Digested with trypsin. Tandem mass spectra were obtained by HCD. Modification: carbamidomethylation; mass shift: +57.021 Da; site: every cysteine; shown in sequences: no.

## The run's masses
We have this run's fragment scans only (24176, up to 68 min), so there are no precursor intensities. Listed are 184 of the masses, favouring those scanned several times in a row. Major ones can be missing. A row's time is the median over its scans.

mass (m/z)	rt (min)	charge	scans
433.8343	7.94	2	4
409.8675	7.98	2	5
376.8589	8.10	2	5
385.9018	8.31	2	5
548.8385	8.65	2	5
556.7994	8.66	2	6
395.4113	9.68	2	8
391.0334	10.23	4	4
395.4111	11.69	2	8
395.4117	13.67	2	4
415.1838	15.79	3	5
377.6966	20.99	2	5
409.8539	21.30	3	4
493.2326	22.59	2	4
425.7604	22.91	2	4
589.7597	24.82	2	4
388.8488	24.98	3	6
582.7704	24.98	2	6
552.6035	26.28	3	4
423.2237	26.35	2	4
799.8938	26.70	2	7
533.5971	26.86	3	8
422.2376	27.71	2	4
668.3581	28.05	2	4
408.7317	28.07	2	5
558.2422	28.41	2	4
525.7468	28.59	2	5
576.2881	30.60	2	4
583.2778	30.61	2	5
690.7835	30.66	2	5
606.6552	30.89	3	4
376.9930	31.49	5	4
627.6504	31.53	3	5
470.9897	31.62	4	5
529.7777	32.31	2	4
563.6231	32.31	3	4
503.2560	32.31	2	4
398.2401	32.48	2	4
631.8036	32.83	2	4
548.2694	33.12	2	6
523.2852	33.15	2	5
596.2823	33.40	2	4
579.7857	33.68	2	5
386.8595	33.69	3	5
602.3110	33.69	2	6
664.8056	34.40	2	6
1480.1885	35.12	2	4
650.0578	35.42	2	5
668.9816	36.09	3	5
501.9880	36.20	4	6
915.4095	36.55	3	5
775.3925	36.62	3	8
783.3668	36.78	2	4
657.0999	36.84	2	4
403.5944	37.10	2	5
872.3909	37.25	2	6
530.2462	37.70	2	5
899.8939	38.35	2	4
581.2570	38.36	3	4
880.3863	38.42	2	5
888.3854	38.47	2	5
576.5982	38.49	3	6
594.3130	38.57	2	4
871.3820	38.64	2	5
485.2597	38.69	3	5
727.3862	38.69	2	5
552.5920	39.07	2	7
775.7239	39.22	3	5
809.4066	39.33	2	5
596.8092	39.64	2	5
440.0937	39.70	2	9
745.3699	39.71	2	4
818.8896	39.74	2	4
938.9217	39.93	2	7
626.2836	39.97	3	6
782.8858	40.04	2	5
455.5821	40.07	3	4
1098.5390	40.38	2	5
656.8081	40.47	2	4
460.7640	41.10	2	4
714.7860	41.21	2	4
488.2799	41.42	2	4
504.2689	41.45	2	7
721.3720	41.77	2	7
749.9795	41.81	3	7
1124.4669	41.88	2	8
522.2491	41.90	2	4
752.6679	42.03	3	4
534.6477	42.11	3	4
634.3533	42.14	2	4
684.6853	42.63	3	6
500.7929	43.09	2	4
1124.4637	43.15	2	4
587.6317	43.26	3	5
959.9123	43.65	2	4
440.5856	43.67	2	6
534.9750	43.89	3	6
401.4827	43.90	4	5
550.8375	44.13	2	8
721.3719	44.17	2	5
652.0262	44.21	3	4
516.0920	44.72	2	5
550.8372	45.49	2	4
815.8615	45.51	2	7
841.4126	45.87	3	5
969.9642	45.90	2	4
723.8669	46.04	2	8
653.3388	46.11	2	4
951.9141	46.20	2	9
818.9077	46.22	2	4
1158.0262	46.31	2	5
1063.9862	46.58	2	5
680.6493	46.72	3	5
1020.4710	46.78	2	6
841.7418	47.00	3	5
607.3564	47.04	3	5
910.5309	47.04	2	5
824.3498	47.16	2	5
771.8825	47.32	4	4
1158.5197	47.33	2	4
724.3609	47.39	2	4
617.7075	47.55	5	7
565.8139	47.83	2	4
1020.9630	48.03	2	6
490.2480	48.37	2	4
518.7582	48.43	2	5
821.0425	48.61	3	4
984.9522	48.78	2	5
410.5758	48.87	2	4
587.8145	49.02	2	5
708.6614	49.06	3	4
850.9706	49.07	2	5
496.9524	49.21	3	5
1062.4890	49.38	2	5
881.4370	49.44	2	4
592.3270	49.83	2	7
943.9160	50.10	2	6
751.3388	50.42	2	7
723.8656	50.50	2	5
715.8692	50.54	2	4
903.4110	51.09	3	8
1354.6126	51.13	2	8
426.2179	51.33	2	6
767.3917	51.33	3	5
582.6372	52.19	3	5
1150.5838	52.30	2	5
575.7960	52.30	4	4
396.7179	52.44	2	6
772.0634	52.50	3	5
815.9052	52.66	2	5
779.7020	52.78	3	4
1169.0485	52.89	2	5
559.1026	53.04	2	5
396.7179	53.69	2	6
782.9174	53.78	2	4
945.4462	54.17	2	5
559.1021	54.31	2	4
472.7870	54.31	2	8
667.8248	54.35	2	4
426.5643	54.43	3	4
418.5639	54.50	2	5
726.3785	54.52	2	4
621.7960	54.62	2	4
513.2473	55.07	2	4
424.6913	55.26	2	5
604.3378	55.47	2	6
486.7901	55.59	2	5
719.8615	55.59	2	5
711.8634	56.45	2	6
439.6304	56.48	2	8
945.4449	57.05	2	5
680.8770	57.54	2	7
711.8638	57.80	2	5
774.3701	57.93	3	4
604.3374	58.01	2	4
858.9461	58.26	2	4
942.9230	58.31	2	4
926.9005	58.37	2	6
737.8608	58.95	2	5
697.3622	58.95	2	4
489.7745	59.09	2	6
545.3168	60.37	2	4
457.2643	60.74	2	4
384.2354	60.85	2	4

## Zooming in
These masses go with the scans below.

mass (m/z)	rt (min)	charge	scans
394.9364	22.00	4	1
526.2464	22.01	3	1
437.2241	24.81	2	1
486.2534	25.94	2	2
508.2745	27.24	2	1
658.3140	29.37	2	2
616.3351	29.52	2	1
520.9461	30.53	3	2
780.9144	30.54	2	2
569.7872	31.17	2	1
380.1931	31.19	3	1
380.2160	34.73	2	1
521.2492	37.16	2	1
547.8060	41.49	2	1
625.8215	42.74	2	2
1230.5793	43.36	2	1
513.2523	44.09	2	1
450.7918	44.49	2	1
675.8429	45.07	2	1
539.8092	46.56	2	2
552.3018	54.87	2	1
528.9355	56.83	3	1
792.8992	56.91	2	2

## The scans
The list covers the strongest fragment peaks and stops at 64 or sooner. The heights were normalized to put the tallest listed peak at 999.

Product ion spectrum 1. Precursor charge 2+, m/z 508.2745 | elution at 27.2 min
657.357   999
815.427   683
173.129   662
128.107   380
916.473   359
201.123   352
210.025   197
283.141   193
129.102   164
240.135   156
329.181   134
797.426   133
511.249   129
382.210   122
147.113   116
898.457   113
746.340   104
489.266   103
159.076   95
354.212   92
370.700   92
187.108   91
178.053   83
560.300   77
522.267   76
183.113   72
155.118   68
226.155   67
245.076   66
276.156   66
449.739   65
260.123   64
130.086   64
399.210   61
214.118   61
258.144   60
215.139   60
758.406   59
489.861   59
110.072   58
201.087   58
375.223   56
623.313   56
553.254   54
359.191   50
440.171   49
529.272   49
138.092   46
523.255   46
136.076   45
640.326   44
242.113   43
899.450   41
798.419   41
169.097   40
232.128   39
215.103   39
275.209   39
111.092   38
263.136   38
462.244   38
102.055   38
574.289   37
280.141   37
Interpreted peaks:
147.113  y1 +K
276.156  y2 +E
375.223  y3 +V
489.266  y4 +N
560.300  y5 +A
657.357  y6 +P
329.181  y6^2+
758.406  y7 +T
815.427  y8 +G
916.473  y9 +T
201.123  b2 +VT
258.144  b3 +G
359.191  b4 +T
129.102  y1-H2O
130.086  y1-NH3
640.326  y6-NH3
370.700  y7-H2O^2+
399.210  y8-H2O^2+
898.457  y9-H2O
899.450  y9-NH3
449.739  y9-H2O^2+
183.113  b2-H2O
240.135  b3-H2O
623.313  b7-H2O
173.129  a2
159.076  internal TG
169.097  internal PA
214.118  internal NV
242.113  internal TGT-H2O
260.123  internal TGT
283.141  internal PAN
382.210  internal PANV
511.249  internal PANVE
102.055  E immonium
Possible peptides:
1) VTGTPANVEK, probability 99%

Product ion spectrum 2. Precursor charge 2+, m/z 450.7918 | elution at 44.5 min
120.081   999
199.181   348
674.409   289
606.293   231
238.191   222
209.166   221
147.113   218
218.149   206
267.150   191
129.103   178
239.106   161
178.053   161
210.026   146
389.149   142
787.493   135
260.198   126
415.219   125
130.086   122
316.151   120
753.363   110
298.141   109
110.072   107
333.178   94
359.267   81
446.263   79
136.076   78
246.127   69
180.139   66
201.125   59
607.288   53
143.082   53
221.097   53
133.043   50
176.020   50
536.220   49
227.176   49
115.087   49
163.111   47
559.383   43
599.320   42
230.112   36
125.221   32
Interpreted peaks:
147.113  y1 +K
260.198  y2 +I
359.267  y3 +V
559.383  y5 +TV
674.409  y6 +D
787.493  y7 +L
227.176  b2 +LL
129.103  y1-H2O
130.086  y1-NH3
209.166  b2-H2O
199.181  a2
298.141  internal DTV-H2O
316.151  internal DTV
415.219  internal DTVV
Possible peptides:
1) LLDTVVIK, probability 99%

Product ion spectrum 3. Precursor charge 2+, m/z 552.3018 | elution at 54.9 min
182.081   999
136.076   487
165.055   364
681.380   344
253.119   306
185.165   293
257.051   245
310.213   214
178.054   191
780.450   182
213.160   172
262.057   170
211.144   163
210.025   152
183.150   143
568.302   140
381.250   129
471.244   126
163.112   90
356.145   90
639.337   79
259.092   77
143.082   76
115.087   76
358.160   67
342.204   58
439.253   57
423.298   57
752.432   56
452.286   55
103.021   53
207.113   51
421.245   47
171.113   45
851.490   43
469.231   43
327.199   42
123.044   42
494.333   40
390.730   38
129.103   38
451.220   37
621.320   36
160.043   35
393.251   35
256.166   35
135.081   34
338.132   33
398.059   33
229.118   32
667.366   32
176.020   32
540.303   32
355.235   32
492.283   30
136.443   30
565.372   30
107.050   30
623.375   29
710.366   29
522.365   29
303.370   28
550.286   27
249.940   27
Interpreted peaks:
182.081  y1 +Y
253.119  y2 +A
213.160  b2 +LV
342.204  b3 +E
471.244  b4 +E
568.302  b5 +P
681.380  b6 +I
780.450  b7 +V
851.490  b8 +A
550.286  b5-H2O
185.165  a2
540.303  a5
115.087  internal AA-CO
143.082  internal AA
171.113  internal VA
183.150  internal PI-CO
211.144  internal PI
229.118  internal VE
259.092  internal EE
310.213  internal PIV
338.132  internal EEP-H2O
355.235  internal IVAA
356.145  internal EEP
358.160  internal VEE
381.250  internal PIVA
439.253  internal EPIV
452.286  internal PIVAA
469.231  internal EEPI
136.076  Y immonium
Possible peptides:
1) LVEEPIVAAY, probability 99%

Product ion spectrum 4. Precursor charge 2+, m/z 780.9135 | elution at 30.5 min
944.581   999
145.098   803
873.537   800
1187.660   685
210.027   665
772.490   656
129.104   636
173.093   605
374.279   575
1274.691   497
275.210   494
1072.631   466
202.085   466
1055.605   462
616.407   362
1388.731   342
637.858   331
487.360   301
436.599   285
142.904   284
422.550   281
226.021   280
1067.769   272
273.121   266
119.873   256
Interpreted peaks:
275.210  y2 +KK
374.279  y3 +V
487.360  y4 +I
616.407  y5 +E
772.490  y7 +GV
873.537  y8 +T
944.581  y9 +A
1072.631  y10 +Q
1187.660  y11 +D
1274.691  y12 +S
637.858  y12^2+
1388.731  y13 +N
173.093  b2 +TA
129.104  y1-H2O
1055.605  y10-NH3
145.098  a2
273.121  internal ANS
Possible peptides:
1) TANSDQATGVEIVKK, probability 99%

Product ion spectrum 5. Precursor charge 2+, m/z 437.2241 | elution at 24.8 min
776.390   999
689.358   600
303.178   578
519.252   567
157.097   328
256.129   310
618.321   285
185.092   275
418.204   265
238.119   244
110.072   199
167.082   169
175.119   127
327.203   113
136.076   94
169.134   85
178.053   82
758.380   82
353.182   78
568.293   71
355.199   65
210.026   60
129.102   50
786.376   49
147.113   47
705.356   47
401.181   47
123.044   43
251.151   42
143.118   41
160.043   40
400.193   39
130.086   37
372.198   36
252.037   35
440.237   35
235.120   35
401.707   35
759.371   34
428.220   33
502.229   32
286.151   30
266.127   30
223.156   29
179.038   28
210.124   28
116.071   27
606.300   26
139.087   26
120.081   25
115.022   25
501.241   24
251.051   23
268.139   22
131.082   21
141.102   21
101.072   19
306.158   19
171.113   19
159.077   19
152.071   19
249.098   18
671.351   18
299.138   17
Interpreted peaks:
175.119  y1 +R
303.178  y3 +GA
418.204  y4 +N[Deamidated]
519.252  y5 +T
618.321  y6 +V
689.358  y7 +A
776.390  y8 +S
185.092  b2 +PS
256.129  b3 +A
355.199  b4 +V
286.151  y3-NH3
400.193  y4-H2O
401.181  y4-NH3
501.241  y5-H2O
502.229  y5-NH3
671.351  y7-H2O
758.380  y8-H2O
759.371  y8-NH3
167.082  b2-H2O
238.119  b3-H2O
157.097  a2
327.203  a4
428.220  parent-H2O^2+
131.082  internal SA-CO
143.118  internal AV-CO
159.077  internal SA
171.113  internal AV
Possible peptides:
1) PSAVTN[Deamidated]GAR, probability 99%

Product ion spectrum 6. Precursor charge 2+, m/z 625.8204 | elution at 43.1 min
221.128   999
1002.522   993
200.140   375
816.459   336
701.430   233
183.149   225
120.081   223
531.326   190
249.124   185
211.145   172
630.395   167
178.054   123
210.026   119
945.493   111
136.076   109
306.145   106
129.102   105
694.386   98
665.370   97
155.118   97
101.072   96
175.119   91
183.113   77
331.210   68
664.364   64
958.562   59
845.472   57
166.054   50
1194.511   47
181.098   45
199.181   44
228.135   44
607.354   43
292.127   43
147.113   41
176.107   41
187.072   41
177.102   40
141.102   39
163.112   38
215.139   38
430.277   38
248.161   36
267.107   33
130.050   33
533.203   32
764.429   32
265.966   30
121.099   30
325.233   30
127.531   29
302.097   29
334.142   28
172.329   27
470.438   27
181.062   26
Interpreted peaks:
175.119  y1 +R
331.210  y3 +GV
430.277  y4 +V
531.326  y5 +T
630.395  y6 +V
701.430  y7 +A
816.459  y8 +D
945.493  y9 +E
1002.522  y10 +G
249.124  b2 +TF
306.145  b3 +G
221.128  a2
187.072  internal GE
302.097  internal GED
334.142  internal FGE
120.081  F immonium
Possible peptides:
1) TFGEDAVTVGVR, probability 99%

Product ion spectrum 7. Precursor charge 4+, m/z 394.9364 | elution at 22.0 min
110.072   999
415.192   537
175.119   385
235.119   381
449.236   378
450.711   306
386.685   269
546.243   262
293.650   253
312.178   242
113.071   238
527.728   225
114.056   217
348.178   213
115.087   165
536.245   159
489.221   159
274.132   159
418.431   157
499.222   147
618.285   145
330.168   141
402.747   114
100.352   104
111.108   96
Interpreted peaks:
175.119  y1 +R
312.178  y2 +H
449.236  y3 +H
293.650  y4^2+ +H
386.685  y6^2+ +GE
415.192  y7^2+ +G
450.711  y8^2+ +A
235.119  b2 +HP
499.222  y9-H2O^2+
527.728  y10-H2O^2+
274.132  b3-H2O
110.072  H immonium
Possible peptides:
1) HPGGRGN[Deamidated]AGGEHHHR, probability 85%

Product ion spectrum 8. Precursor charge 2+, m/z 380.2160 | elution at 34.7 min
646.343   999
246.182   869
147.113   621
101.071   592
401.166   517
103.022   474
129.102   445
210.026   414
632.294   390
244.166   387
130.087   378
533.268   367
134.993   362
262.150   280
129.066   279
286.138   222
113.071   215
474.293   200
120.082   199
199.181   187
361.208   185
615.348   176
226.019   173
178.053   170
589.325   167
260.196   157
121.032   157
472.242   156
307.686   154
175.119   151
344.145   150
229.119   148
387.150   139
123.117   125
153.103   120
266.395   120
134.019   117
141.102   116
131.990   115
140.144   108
Interpreted peaks:
147.113  y1 +K
246.182  y2 +V
361.208  y3 +D
474.293  y4 +I
589.325  y5 +D
646.343  y6 +G
286.138  b3 +IGD
129.102  y1-H2O
130.087  y1-NH3
153.103  b2-H2O
344.145  internal DID
401.166  internal GDID
Possible peptides:
1) IGDIDVK, probability 95%

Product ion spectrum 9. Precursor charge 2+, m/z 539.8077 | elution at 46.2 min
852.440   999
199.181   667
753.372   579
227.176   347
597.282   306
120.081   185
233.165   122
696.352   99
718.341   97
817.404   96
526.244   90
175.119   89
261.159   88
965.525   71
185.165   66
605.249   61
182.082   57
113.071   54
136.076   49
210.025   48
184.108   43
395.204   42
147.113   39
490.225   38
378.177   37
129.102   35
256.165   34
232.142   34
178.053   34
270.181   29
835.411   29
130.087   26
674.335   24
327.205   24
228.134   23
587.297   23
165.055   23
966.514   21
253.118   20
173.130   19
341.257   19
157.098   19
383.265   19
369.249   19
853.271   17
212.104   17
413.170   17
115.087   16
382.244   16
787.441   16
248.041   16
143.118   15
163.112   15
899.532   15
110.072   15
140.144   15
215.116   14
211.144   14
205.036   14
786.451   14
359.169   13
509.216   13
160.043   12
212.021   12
Interpreted peaks:
175.119  y1 +R
232.142  y2 +G
395.204  y3 +Y
526.244  y4 +M
597.282  y5 +A
696.352  y6 +V
753.372  y7 +G
852.440  y8 +V
965.525  y9 +I
227.176  b2 +II
383.265  b4 +VG
215.116  y2-NH3
378.177  y3-NH3
509.216  y4-NH3
835.411  y8-NH3
199.181  a2
129.102  internal VG-CO
157.098  internal VG
228.134  internal GVA
256.165  internal VGV
270.181  internal IVG
327.205  internal VGVA
369.249  internal IVGV
136.076  Y immonium
Possible peptides:
1) IIVGVAMYGR, probability 99%

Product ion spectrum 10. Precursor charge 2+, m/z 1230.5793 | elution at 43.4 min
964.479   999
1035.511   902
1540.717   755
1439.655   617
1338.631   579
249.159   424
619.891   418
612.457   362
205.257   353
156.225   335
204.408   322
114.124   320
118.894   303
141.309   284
Interpreted peaks:
964.479  y8
1035.511  y9 +A
1338.631  y12 +STD
1439.655  y13 +T
1540.717  y14 +T
249.159  a2
Possible peptides:
1) IYTDPTTGATTSTDAPSTNYLNR, probability 60%

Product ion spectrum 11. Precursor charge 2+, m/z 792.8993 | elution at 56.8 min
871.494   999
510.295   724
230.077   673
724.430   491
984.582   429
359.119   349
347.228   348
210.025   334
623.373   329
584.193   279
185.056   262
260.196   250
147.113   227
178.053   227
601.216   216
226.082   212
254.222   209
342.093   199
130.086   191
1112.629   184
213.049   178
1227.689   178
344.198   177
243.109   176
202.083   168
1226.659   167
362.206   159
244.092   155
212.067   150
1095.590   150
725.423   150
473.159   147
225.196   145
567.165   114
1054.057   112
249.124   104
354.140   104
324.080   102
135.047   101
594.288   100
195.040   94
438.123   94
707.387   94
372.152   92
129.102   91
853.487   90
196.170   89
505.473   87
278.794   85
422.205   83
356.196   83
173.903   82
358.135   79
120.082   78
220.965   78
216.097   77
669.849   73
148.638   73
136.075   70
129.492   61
Interpreted peaks:
147.113  y1 +K
260.196  y2 +I
347.228  y3 +S
510.295  y4 +Y
623.373  y5 +I
724.430  y6 +T
871.494  y7 +F
984.582  y8 +I
1112.629  y9 +Q
1226.659  y10 +N
230.077  b2 +DN
359.119  b3 +E
473.159  b4 +N
601.216  b5 +Q
129.102  y1-H2O
130.086  y1-NH3
707.387  y6-NH3
853.487  y7-H2O
1095.590  y9-NH3
669.849  y11-NH3^2+
212.067  b2-H2O
213.049  b2-NH3
342.093  b3-NH3
584.193  b5-NH3
202.083  a2
216.097  internal NE-CO
226.082  internal NE-H2O
243.109  internal NQ
244.092  internal NE
249.124  internal FT
344.198  internal IFT-H2O
354.140  internal ENQ-H2O
358.135  internal NEN
362.206  internal IFT
372.152  internal ENQ
120.082  F immonium
136.075  Y immonium
Possible peptides:
1) DNENQIFTIYSIK, probability 99%

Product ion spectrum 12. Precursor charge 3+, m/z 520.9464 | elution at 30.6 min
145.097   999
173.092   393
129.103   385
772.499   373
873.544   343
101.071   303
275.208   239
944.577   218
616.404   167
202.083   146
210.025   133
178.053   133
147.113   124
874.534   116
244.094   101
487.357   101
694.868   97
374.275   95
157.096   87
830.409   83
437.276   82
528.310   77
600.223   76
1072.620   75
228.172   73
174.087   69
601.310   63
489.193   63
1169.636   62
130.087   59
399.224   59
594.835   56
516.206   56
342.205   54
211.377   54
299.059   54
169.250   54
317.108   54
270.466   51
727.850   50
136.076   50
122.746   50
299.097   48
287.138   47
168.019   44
The same neutral mass as scan 4, in a different charge state and at about the same time. Shared peaks include that scan's y2, y3, y4, y5, y7, y8, y9 and y10.
Interpreted peaks:
147.113  y1 +K
275.208  y2 +K
374.275  y3 +V
487.357  y4 +I
616.404  y5 +E
772.499  y7 +GV
873.544  y8 +T
437.276  y8^2+
944.577  y9 +A
1072.620  y10 +Q
694.868  y13^2+ +NSD
173.092  b2 +TA
287.138  b3 +N
489.193  b5 +SD
129.103  y1-H2O
130.087  y1-NH3
528.310  y10-NH3^2+
1169.636  y11-H2O
600.223  b6-NH3
145.097  a2
157.096  internal GV
174.087  internal NS-CO
202.083  internal NS
228.172  internal VK
244.094  internal DQ
299.097  internal NSD-H2O
317.108  internal NSD
342.205  internal VEI
399.224  internal GVEI
101.071  Q immonium
Possible peptides:
1) TANSDQATGVEIVKK, probability 99%

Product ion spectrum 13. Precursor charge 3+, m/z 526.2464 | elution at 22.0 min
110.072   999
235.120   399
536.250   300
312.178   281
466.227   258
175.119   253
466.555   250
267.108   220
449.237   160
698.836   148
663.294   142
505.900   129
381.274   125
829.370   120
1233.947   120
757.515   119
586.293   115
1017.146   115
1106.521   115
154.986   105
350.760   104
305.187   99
Same neutral mass as scan 7, in a different charge state and at about the same time. The peaks in common include that scan's b2, y1, y2 and y3.
Interpreted peaks:
175.119  y1 +R
312.178  y2 +H
449.237  y3 +H
586.293  y4 +H
829.370  y7 +GGE
235.120  b2 +HP
663.294  y13-NH3^2+
267.108  internal EH
110.072  H immonium
Possible peptides:
1) HPGGRGN[Deamidated]AGGEHHHR, probability 80%
2) HPGGRGNAGGEHHHR selected as M+1, probability 5%
Deamidation and a 13C precursor both add about 1 Da.

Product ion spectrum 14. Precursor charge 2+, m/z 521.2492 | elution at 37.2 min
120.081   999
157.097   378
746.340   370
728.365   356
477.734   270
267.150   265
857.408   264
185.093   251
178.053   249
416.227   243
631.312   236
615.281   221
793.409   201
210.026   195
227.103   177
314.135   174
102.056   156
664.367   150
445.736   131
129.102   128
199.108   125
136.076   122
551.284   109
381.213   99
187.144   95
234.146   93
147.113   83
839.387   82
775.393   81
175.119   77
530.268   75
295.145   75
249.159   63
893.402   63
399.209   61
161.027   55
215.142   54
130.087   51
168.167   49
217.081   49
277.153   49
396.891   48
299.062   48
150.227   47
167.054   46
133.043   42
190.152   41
Interpreted peaks:
147.113  y1 +K
234.146  y2 +S
381.213  y3 +F
615.281  y5 +SM[Oxidation]
728.365  y6 +L
857.408  y7 +E
477.734  y8^2+ +P
185.093  b2 +SP
314.135  b3 +E
129.102  y1-H2O
130.087  y1-NH3
551.284  y5-CH4SO
664.367  y6-CH4SO
793.409  y7-CH4SO
445.736  y8-CH4SO^2+
157.097  a2
199.108  internal PE-CO
227.103  internal PE
102.056  E immonium
120.081  F immonium
Possible peptides:
1) SPELSM[Oxidation]FSK, probability 99%

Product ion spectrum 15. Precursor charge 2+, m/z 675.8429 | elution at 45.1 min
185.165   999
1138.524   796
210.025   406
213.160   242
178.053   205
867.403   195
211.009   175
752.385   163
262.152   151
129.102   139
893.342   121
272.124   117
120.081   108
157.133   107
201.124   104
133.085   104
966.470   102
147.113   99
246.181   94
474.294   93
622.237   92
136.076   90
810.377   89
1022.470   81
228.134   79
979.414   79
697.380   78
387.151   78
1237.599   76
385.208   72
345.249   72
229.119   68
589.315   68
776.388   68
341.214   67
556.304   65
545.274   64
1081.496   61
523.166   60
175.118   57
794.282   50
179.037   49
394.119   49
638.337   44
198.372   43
Interpreted peaks:
147.113  y1 +K
246.181  y2 +V
345.249  y3 +V
474.294  y4 +E
589.315  y5 +D
752.385  y6 +Y
867.403  y7 +D
966.470  y8 +V
1081.496  y9 +D
1138.524  y10 +G
1237.599  y11 +V
213.160  b2 +LV
385.208  b4 +GD
129.102  y1-H2O
185.165  a2
201.124  internal EV-CO
229.119  internal EV
272.124  internal VGD
387.151  internal GDVD
523.166  internal DYDE
136.076  Y immonium
Possible peptides:
1) LVGDVDYDEVVK, probability 99%

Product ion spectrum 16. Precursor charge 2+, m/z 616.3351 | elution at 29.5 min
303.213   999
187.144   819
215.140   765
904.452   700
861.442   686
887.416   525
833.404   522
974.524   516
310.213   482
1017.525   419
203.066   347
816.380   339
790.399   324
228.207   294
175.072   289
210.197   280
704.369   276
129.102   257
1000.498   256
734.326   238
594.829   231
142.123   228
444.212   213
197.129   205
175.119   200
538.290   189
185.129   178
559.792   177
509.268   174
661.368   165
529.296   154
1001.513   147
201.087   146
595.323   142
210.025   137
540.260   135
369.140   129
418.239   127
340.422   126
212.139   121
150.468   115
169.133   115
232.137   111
Interpreted peaks:
175.119  y1 +R
303.213  y2 +K
418.239  y3 +D
704.369  y5 +ER[Deamidated]
833.404  y6 +E
904.452  y7 +A
1017.525  y8 +I
509.268  y8^2+
559.792  y9^2+ +T
215.140  b2 +LT
816.380  y6-NH3
887.416  y7-NH3
444.212  y7-NH3^2+
1000.498  y8-NH3
197.129  b2-H2O
310.213  b3-H2O
187.144  a2
185.129  internal IA
201.087  internal AE
Possible peptides:
1) LTIAEER[Deamidated]DKR, probability 90%

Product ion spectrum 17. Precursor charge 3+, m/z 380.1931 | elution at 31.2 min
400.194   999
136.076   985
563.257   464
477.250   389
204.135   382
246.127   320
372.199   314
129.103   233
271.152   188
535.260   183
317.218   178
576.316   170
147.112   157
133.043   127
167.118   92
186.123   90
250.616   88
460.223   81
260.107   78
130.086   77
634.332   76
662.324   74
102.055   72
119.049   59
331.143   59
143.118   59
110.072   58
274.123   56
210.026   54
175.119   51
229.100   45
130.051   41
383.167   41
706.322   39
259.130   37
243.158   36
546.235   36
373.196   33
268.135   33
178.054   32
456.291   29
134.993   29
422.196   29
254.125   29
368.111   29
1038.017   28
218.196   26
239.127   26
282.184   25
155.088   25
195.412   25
Interpreted peaks:
147.112  y1 +K
204.135  y2 +G
317.218  y3 +L
477.250  y4 +C
239.127  y4^2+
576.316  y5 +V
271.152  b2 +RN
400.194  b3 +E
563.257  b4 +Y
662.324  b5 +V
129.103  y1-H2O
130.086  y1-NH3
186.123  y2-H2O
460.223  y4-NH3
254.125  b2-NH3
383.167  b3-NH3
546.235  b4-NH3
243.158  a2
372.199  a3
535.260  a4
634.332  a5
246.127  internal CL-CO
260.107  internal VC
274.123  internal CL
331.143  internal CLG
102.055  E immonium
133.043  C(cam) immonium
136.076  Y immonium
Possible peptides:
1) RNEYVCLGK, probability 99%

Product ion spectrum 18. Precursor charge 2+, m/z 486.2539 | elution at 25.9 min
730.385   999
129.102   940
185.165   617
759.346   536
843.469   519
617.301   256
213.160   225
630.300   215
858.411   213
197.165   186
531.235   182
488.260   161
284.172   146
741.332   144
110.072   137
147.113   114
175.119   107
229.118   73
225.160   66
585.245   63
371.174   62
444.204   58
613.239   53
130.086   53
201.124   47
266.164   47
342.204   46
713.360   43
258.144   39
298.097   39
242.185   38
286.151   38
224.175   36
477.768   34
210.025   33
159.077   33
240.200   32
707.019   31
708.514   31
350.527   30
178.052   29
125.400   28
Interpreted peaks:
147.113  y1 +K
284.172  y2 +H
444.204  y3 +C
531.235  y4 +S
630.300  y5 +V
759.346  y6 +E
858.411  y7 +V
213.160  b2 +IV
342.204  b3 +E
129.102  y1-H2O
130.086  y1-NH3
266.164  y2-H2O
741.332  y6-H2O
371.174  y6-H2O^2+
185.165  a2
201.124  internal VE-CO
229.118  internal VE
298.097  internal CH
110.072  H immonium
Possible peptides:
1) IVEVSCHK, probability 99%
Further peaks fit a co-eluting peptide: KILENAQR/2 at m/z 486.29, with y1 175.119, b2 242.185, y4 488.260, y5 617.301, y6 730.385, y7 843.469

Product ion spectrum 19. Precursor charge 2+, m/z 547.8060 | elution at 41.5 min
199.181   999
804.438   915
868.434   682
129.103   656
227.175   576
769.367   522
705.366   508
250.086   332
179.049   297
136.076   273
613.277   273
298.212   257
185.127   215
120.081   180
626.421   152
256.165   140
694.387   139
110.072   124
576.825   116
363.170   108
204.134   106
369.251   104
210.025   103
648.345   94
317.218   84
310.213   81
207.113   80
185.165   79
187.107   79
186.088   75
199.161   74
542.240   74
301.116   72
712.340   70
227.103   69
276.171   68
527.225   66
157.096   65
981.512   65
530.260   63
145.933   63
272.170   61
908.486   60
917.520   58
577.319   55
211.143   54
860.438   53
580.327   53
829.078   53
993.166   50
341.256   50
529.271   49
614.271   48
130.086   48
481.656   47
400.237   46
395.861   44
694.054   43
Against scan 9, this peptide measures about 16.00 Da heavier. Shared peaks include scan 9's b2. Shifted by that mass: scan 9's y4 to 542.240, y5 to 613.277, y6 to 712.340, y7 to 769.367, y8 to 868.434.
Interpreted peaks:
542.240  y4
613.277  y5 +A
712.340  y6 +V
769.367  y7 +G
868.434  y8 +V
981.512  y9 +I
227.175  b2 +II
648.345  y6-CH4SO
705.366  y7-CH4SO
804.438  y8-CH4SO
917.520  y9-CH4SO
199.181  a2
256.165  internal VGV
369.251  internal IVGV
136.076  Y immonium
Possible peptides:
1) IIVGVAM[Oxidation]YGR, probability 99%

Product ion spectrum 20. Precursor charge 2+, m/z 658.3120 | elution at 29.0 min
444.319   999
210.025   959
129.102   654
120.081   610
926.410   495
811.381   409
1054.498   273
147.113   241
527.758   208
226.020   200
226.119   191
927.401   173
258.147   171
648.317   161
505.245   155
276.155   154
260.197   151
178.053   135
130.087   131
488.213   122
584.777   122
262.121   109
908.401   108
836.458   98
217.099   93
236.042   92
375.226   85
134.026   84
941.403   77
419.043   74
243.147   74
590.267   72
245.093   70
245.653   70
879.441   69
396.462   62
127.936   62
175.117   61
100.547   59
Interpreted peaks:
147.113  y1 +K
276.155  y2 +E
375.226  y3 +V
648.317  y6 +GSE
811.381  y7 +Y
926.410  y8 +D
1054.498  y9 +K
527.758  y9^2+
584.777  y10^2+ +N
262.121  b2 +FN
505.245  b4 +KD
941.403  b8
129.102  y1-H2O
130.087  y1-NH3
258.147  y2-H2O
908.401  y8-H2O
245.093  b2-NH3
488.213  b4-NH3
243.147  internal NK
120.081  F immonium
Possible peptides:
1) FNKDYGSEVEK, probability 99%

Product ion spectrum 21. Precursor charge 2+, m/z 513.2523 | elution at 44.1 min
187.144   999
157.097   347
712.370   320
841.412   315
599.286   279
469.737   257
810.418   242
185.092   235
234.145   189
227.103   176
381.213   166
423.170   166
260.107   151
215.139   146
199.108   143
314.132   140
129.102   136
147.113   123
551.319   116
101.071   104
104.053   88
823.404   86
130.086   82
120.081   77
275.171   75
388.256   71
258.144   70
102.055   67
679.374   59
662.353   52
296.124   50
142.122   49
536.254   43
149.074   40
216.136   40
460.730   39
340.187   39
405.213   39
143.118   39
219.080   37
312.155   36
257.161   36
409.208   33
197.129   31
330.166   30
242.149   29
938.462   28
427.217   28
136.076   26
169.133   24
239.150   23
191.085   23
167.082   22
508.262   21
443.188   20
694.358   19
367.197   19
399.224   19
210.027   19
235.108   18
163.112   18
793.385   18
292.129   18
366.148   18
Against scan 14, this peptide measures about 15.99 Da lighter. The peaks in common include scan 14's b2, b3, y1, y2 and y3. Moved by the same mass, divided by the ion's charge: that scan's y5 to 599.286, y6 to 712.370, y7 to 841.412, y8^2+ to 469.737.
Interpreted peaks:
147.113  y1 +K
234.145  y2 +S
381.213  y3 +F
599.286  y5 +SM
712.370  y6 +L
841.412  y7 +E
938.462  y8 +P
469.737  y8^2+
185.092  b2 +SP
314.132  b3 +E
427.217  b4 +L
129.102  y1-H2O
130.086  y1-NH3
216.136  y2-H2O
694.358  y6-H2O
823.404  y7-H2O
460.730  y8-H2O^2+
167.082  b2-H2O
296.124  b3-H2O
409.208  b4-H2O
157.097  a2
399.224  a4
191.085  internal SM-CO
199.108  internal PE-CO
219.080  internal SM
227.103  internal PE
235.108  internal FS
312.155  internal ELS-H2O
330.166  internal ELS
340.187  internal PEL
366.148  internal SMF
102.055  E immonium
104.053  M immonium
120.081  F immonium
Possible peptides:
1) SPELSMFSK, probability 99%
Further peaks fit a co-eluting peptide: TIMQYLQK/2 at m/z 512.78, with b2 215.139, y2 275.171, y3 388.256, y4 551.319, y5 679.374, y6 810.418

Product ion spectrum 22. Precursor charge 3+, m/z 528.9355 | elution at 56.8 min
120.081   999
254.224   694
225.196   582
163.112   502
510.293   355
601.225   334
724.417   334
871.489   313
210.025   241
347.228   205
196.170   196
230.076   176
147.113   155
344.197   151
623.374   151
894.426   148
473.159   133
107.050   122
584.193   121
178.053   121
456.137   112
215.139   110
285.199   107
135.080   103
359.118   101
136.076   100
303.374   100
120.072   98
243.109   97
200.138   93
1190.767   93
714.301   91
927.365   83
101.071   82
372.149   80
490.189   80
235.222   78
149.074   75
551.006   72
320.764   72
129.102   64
Same neutral mass as scan 11, in a different charge state and at about the same time. Recurring here: that scan's b3, b4, y1, y3, y4, y5, y6 and y7.
Interpreted peaks:
147.113  y1 +K
347.228  y3 +SI
510.293  y4 +Y
623.374  y5 +I
724.417  y6 +T
871.489  y7 +F
230.076  b2 +DN
359.118  b3 +E
473.159  b4 +N
714.301  b6 +QI
129.102  y1-H2O
456.137  b4-NH3
584.193  b5-NH3
215.139  internal TI
243.109  internal NQ
372.149  internal ENQ
101.071  Q immonium
120.081  F immonium
136.076  Y immonium
Possible peptides:
1) DNENQIFTIYSIK, probability 99%

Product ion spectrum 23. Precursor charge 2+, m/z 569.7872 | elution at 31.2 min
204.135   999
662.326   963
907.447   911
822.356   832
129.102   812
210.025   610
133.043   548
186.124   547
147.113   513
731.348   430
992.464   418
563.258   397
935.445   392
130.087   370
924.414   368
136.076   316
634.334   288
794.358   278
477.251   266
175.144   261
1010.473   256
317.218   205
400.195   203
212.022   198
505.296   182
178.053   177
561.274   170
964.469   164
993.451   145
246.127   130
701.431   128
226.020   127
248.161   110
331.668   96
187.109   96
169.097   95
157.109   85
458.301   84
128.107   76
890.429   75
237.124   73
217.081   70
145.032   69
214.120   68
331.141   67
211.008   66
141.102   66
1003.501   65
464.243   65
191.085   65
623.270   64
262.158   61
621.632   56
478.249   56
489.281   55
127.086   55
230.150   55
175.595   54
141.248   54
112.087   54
The same neutral mass as scan 17, in a different charge state and at about the same time. The peaks in common include scan 17's b3, b4, b5, y1, y2, y3 and y4.
Interpreted peaks:
147.113  y1 +K
204.135  y2 +G
317.218  y3 +L
477.251  y4 +C
400.195  b3 +RNE
563.258  b4 +Y
662.326  b5 +V
331.668  b5^2+
822.356  b6 +C
935.445  b7 +L
992.464  b8 +G
129.102  y1-H2O
130.087  y1-NH3
186.124  y2-H2O
187.109  y2-NH3
634.334  a5
794.358  a6
907.447  a7
964.469  a8
561.274  parent-NH3^2+
112.087  R-NH3 immonium
133.043  C(cam) immonium
136.076  Y immonium
Possible peptides:
1) RNEYVCLGK, probability 99%

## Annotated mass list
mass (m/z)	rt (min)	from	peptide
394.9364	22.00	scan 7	HPGGRGN[Deamidated]AGGEHHHR
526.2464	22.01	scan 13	HPGGRGN[Deamidated]AGGEHHHR (uncertain)
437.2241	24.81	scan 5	PSAVTN[Deamidated]GAR
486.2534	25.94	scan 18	IVEVSCHK
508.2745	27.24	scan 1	VTGTPANVEK
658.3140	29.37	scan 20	FNKDYGSEVEK
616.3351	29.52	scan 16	LTIAEER[Deamidated]DKR
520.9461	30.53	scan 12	TANSDQATGVEIVKK
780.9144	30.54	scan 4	TANSDQATGVEIVKK
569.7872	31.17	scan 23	RNEYVCLGK
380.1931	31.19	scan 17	RNEYVCLGK
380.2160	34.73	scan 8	IGDIDVK
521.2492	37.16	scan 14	SPELSM[Oxidation]FSK
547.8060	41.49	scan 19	IIVGVAM[Oxidation]YGR
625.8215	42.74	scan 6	TFGEDAVTVGVR
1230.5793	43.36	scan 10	IYTDPTTGATTSTDAPSTNYLNR (uncertain)
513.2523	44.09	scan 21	SPELSMFSK
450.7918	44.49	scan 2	LLDTVVIK
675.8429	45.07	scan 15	LVGDVDYDEVVK
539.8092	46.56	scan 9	IIVGVAMYGR
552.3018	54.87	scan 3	LVEEPIVAAY
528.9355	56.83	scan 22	DNENQIFTIYSIK
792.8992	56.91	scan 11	DNENQIFTIYSIK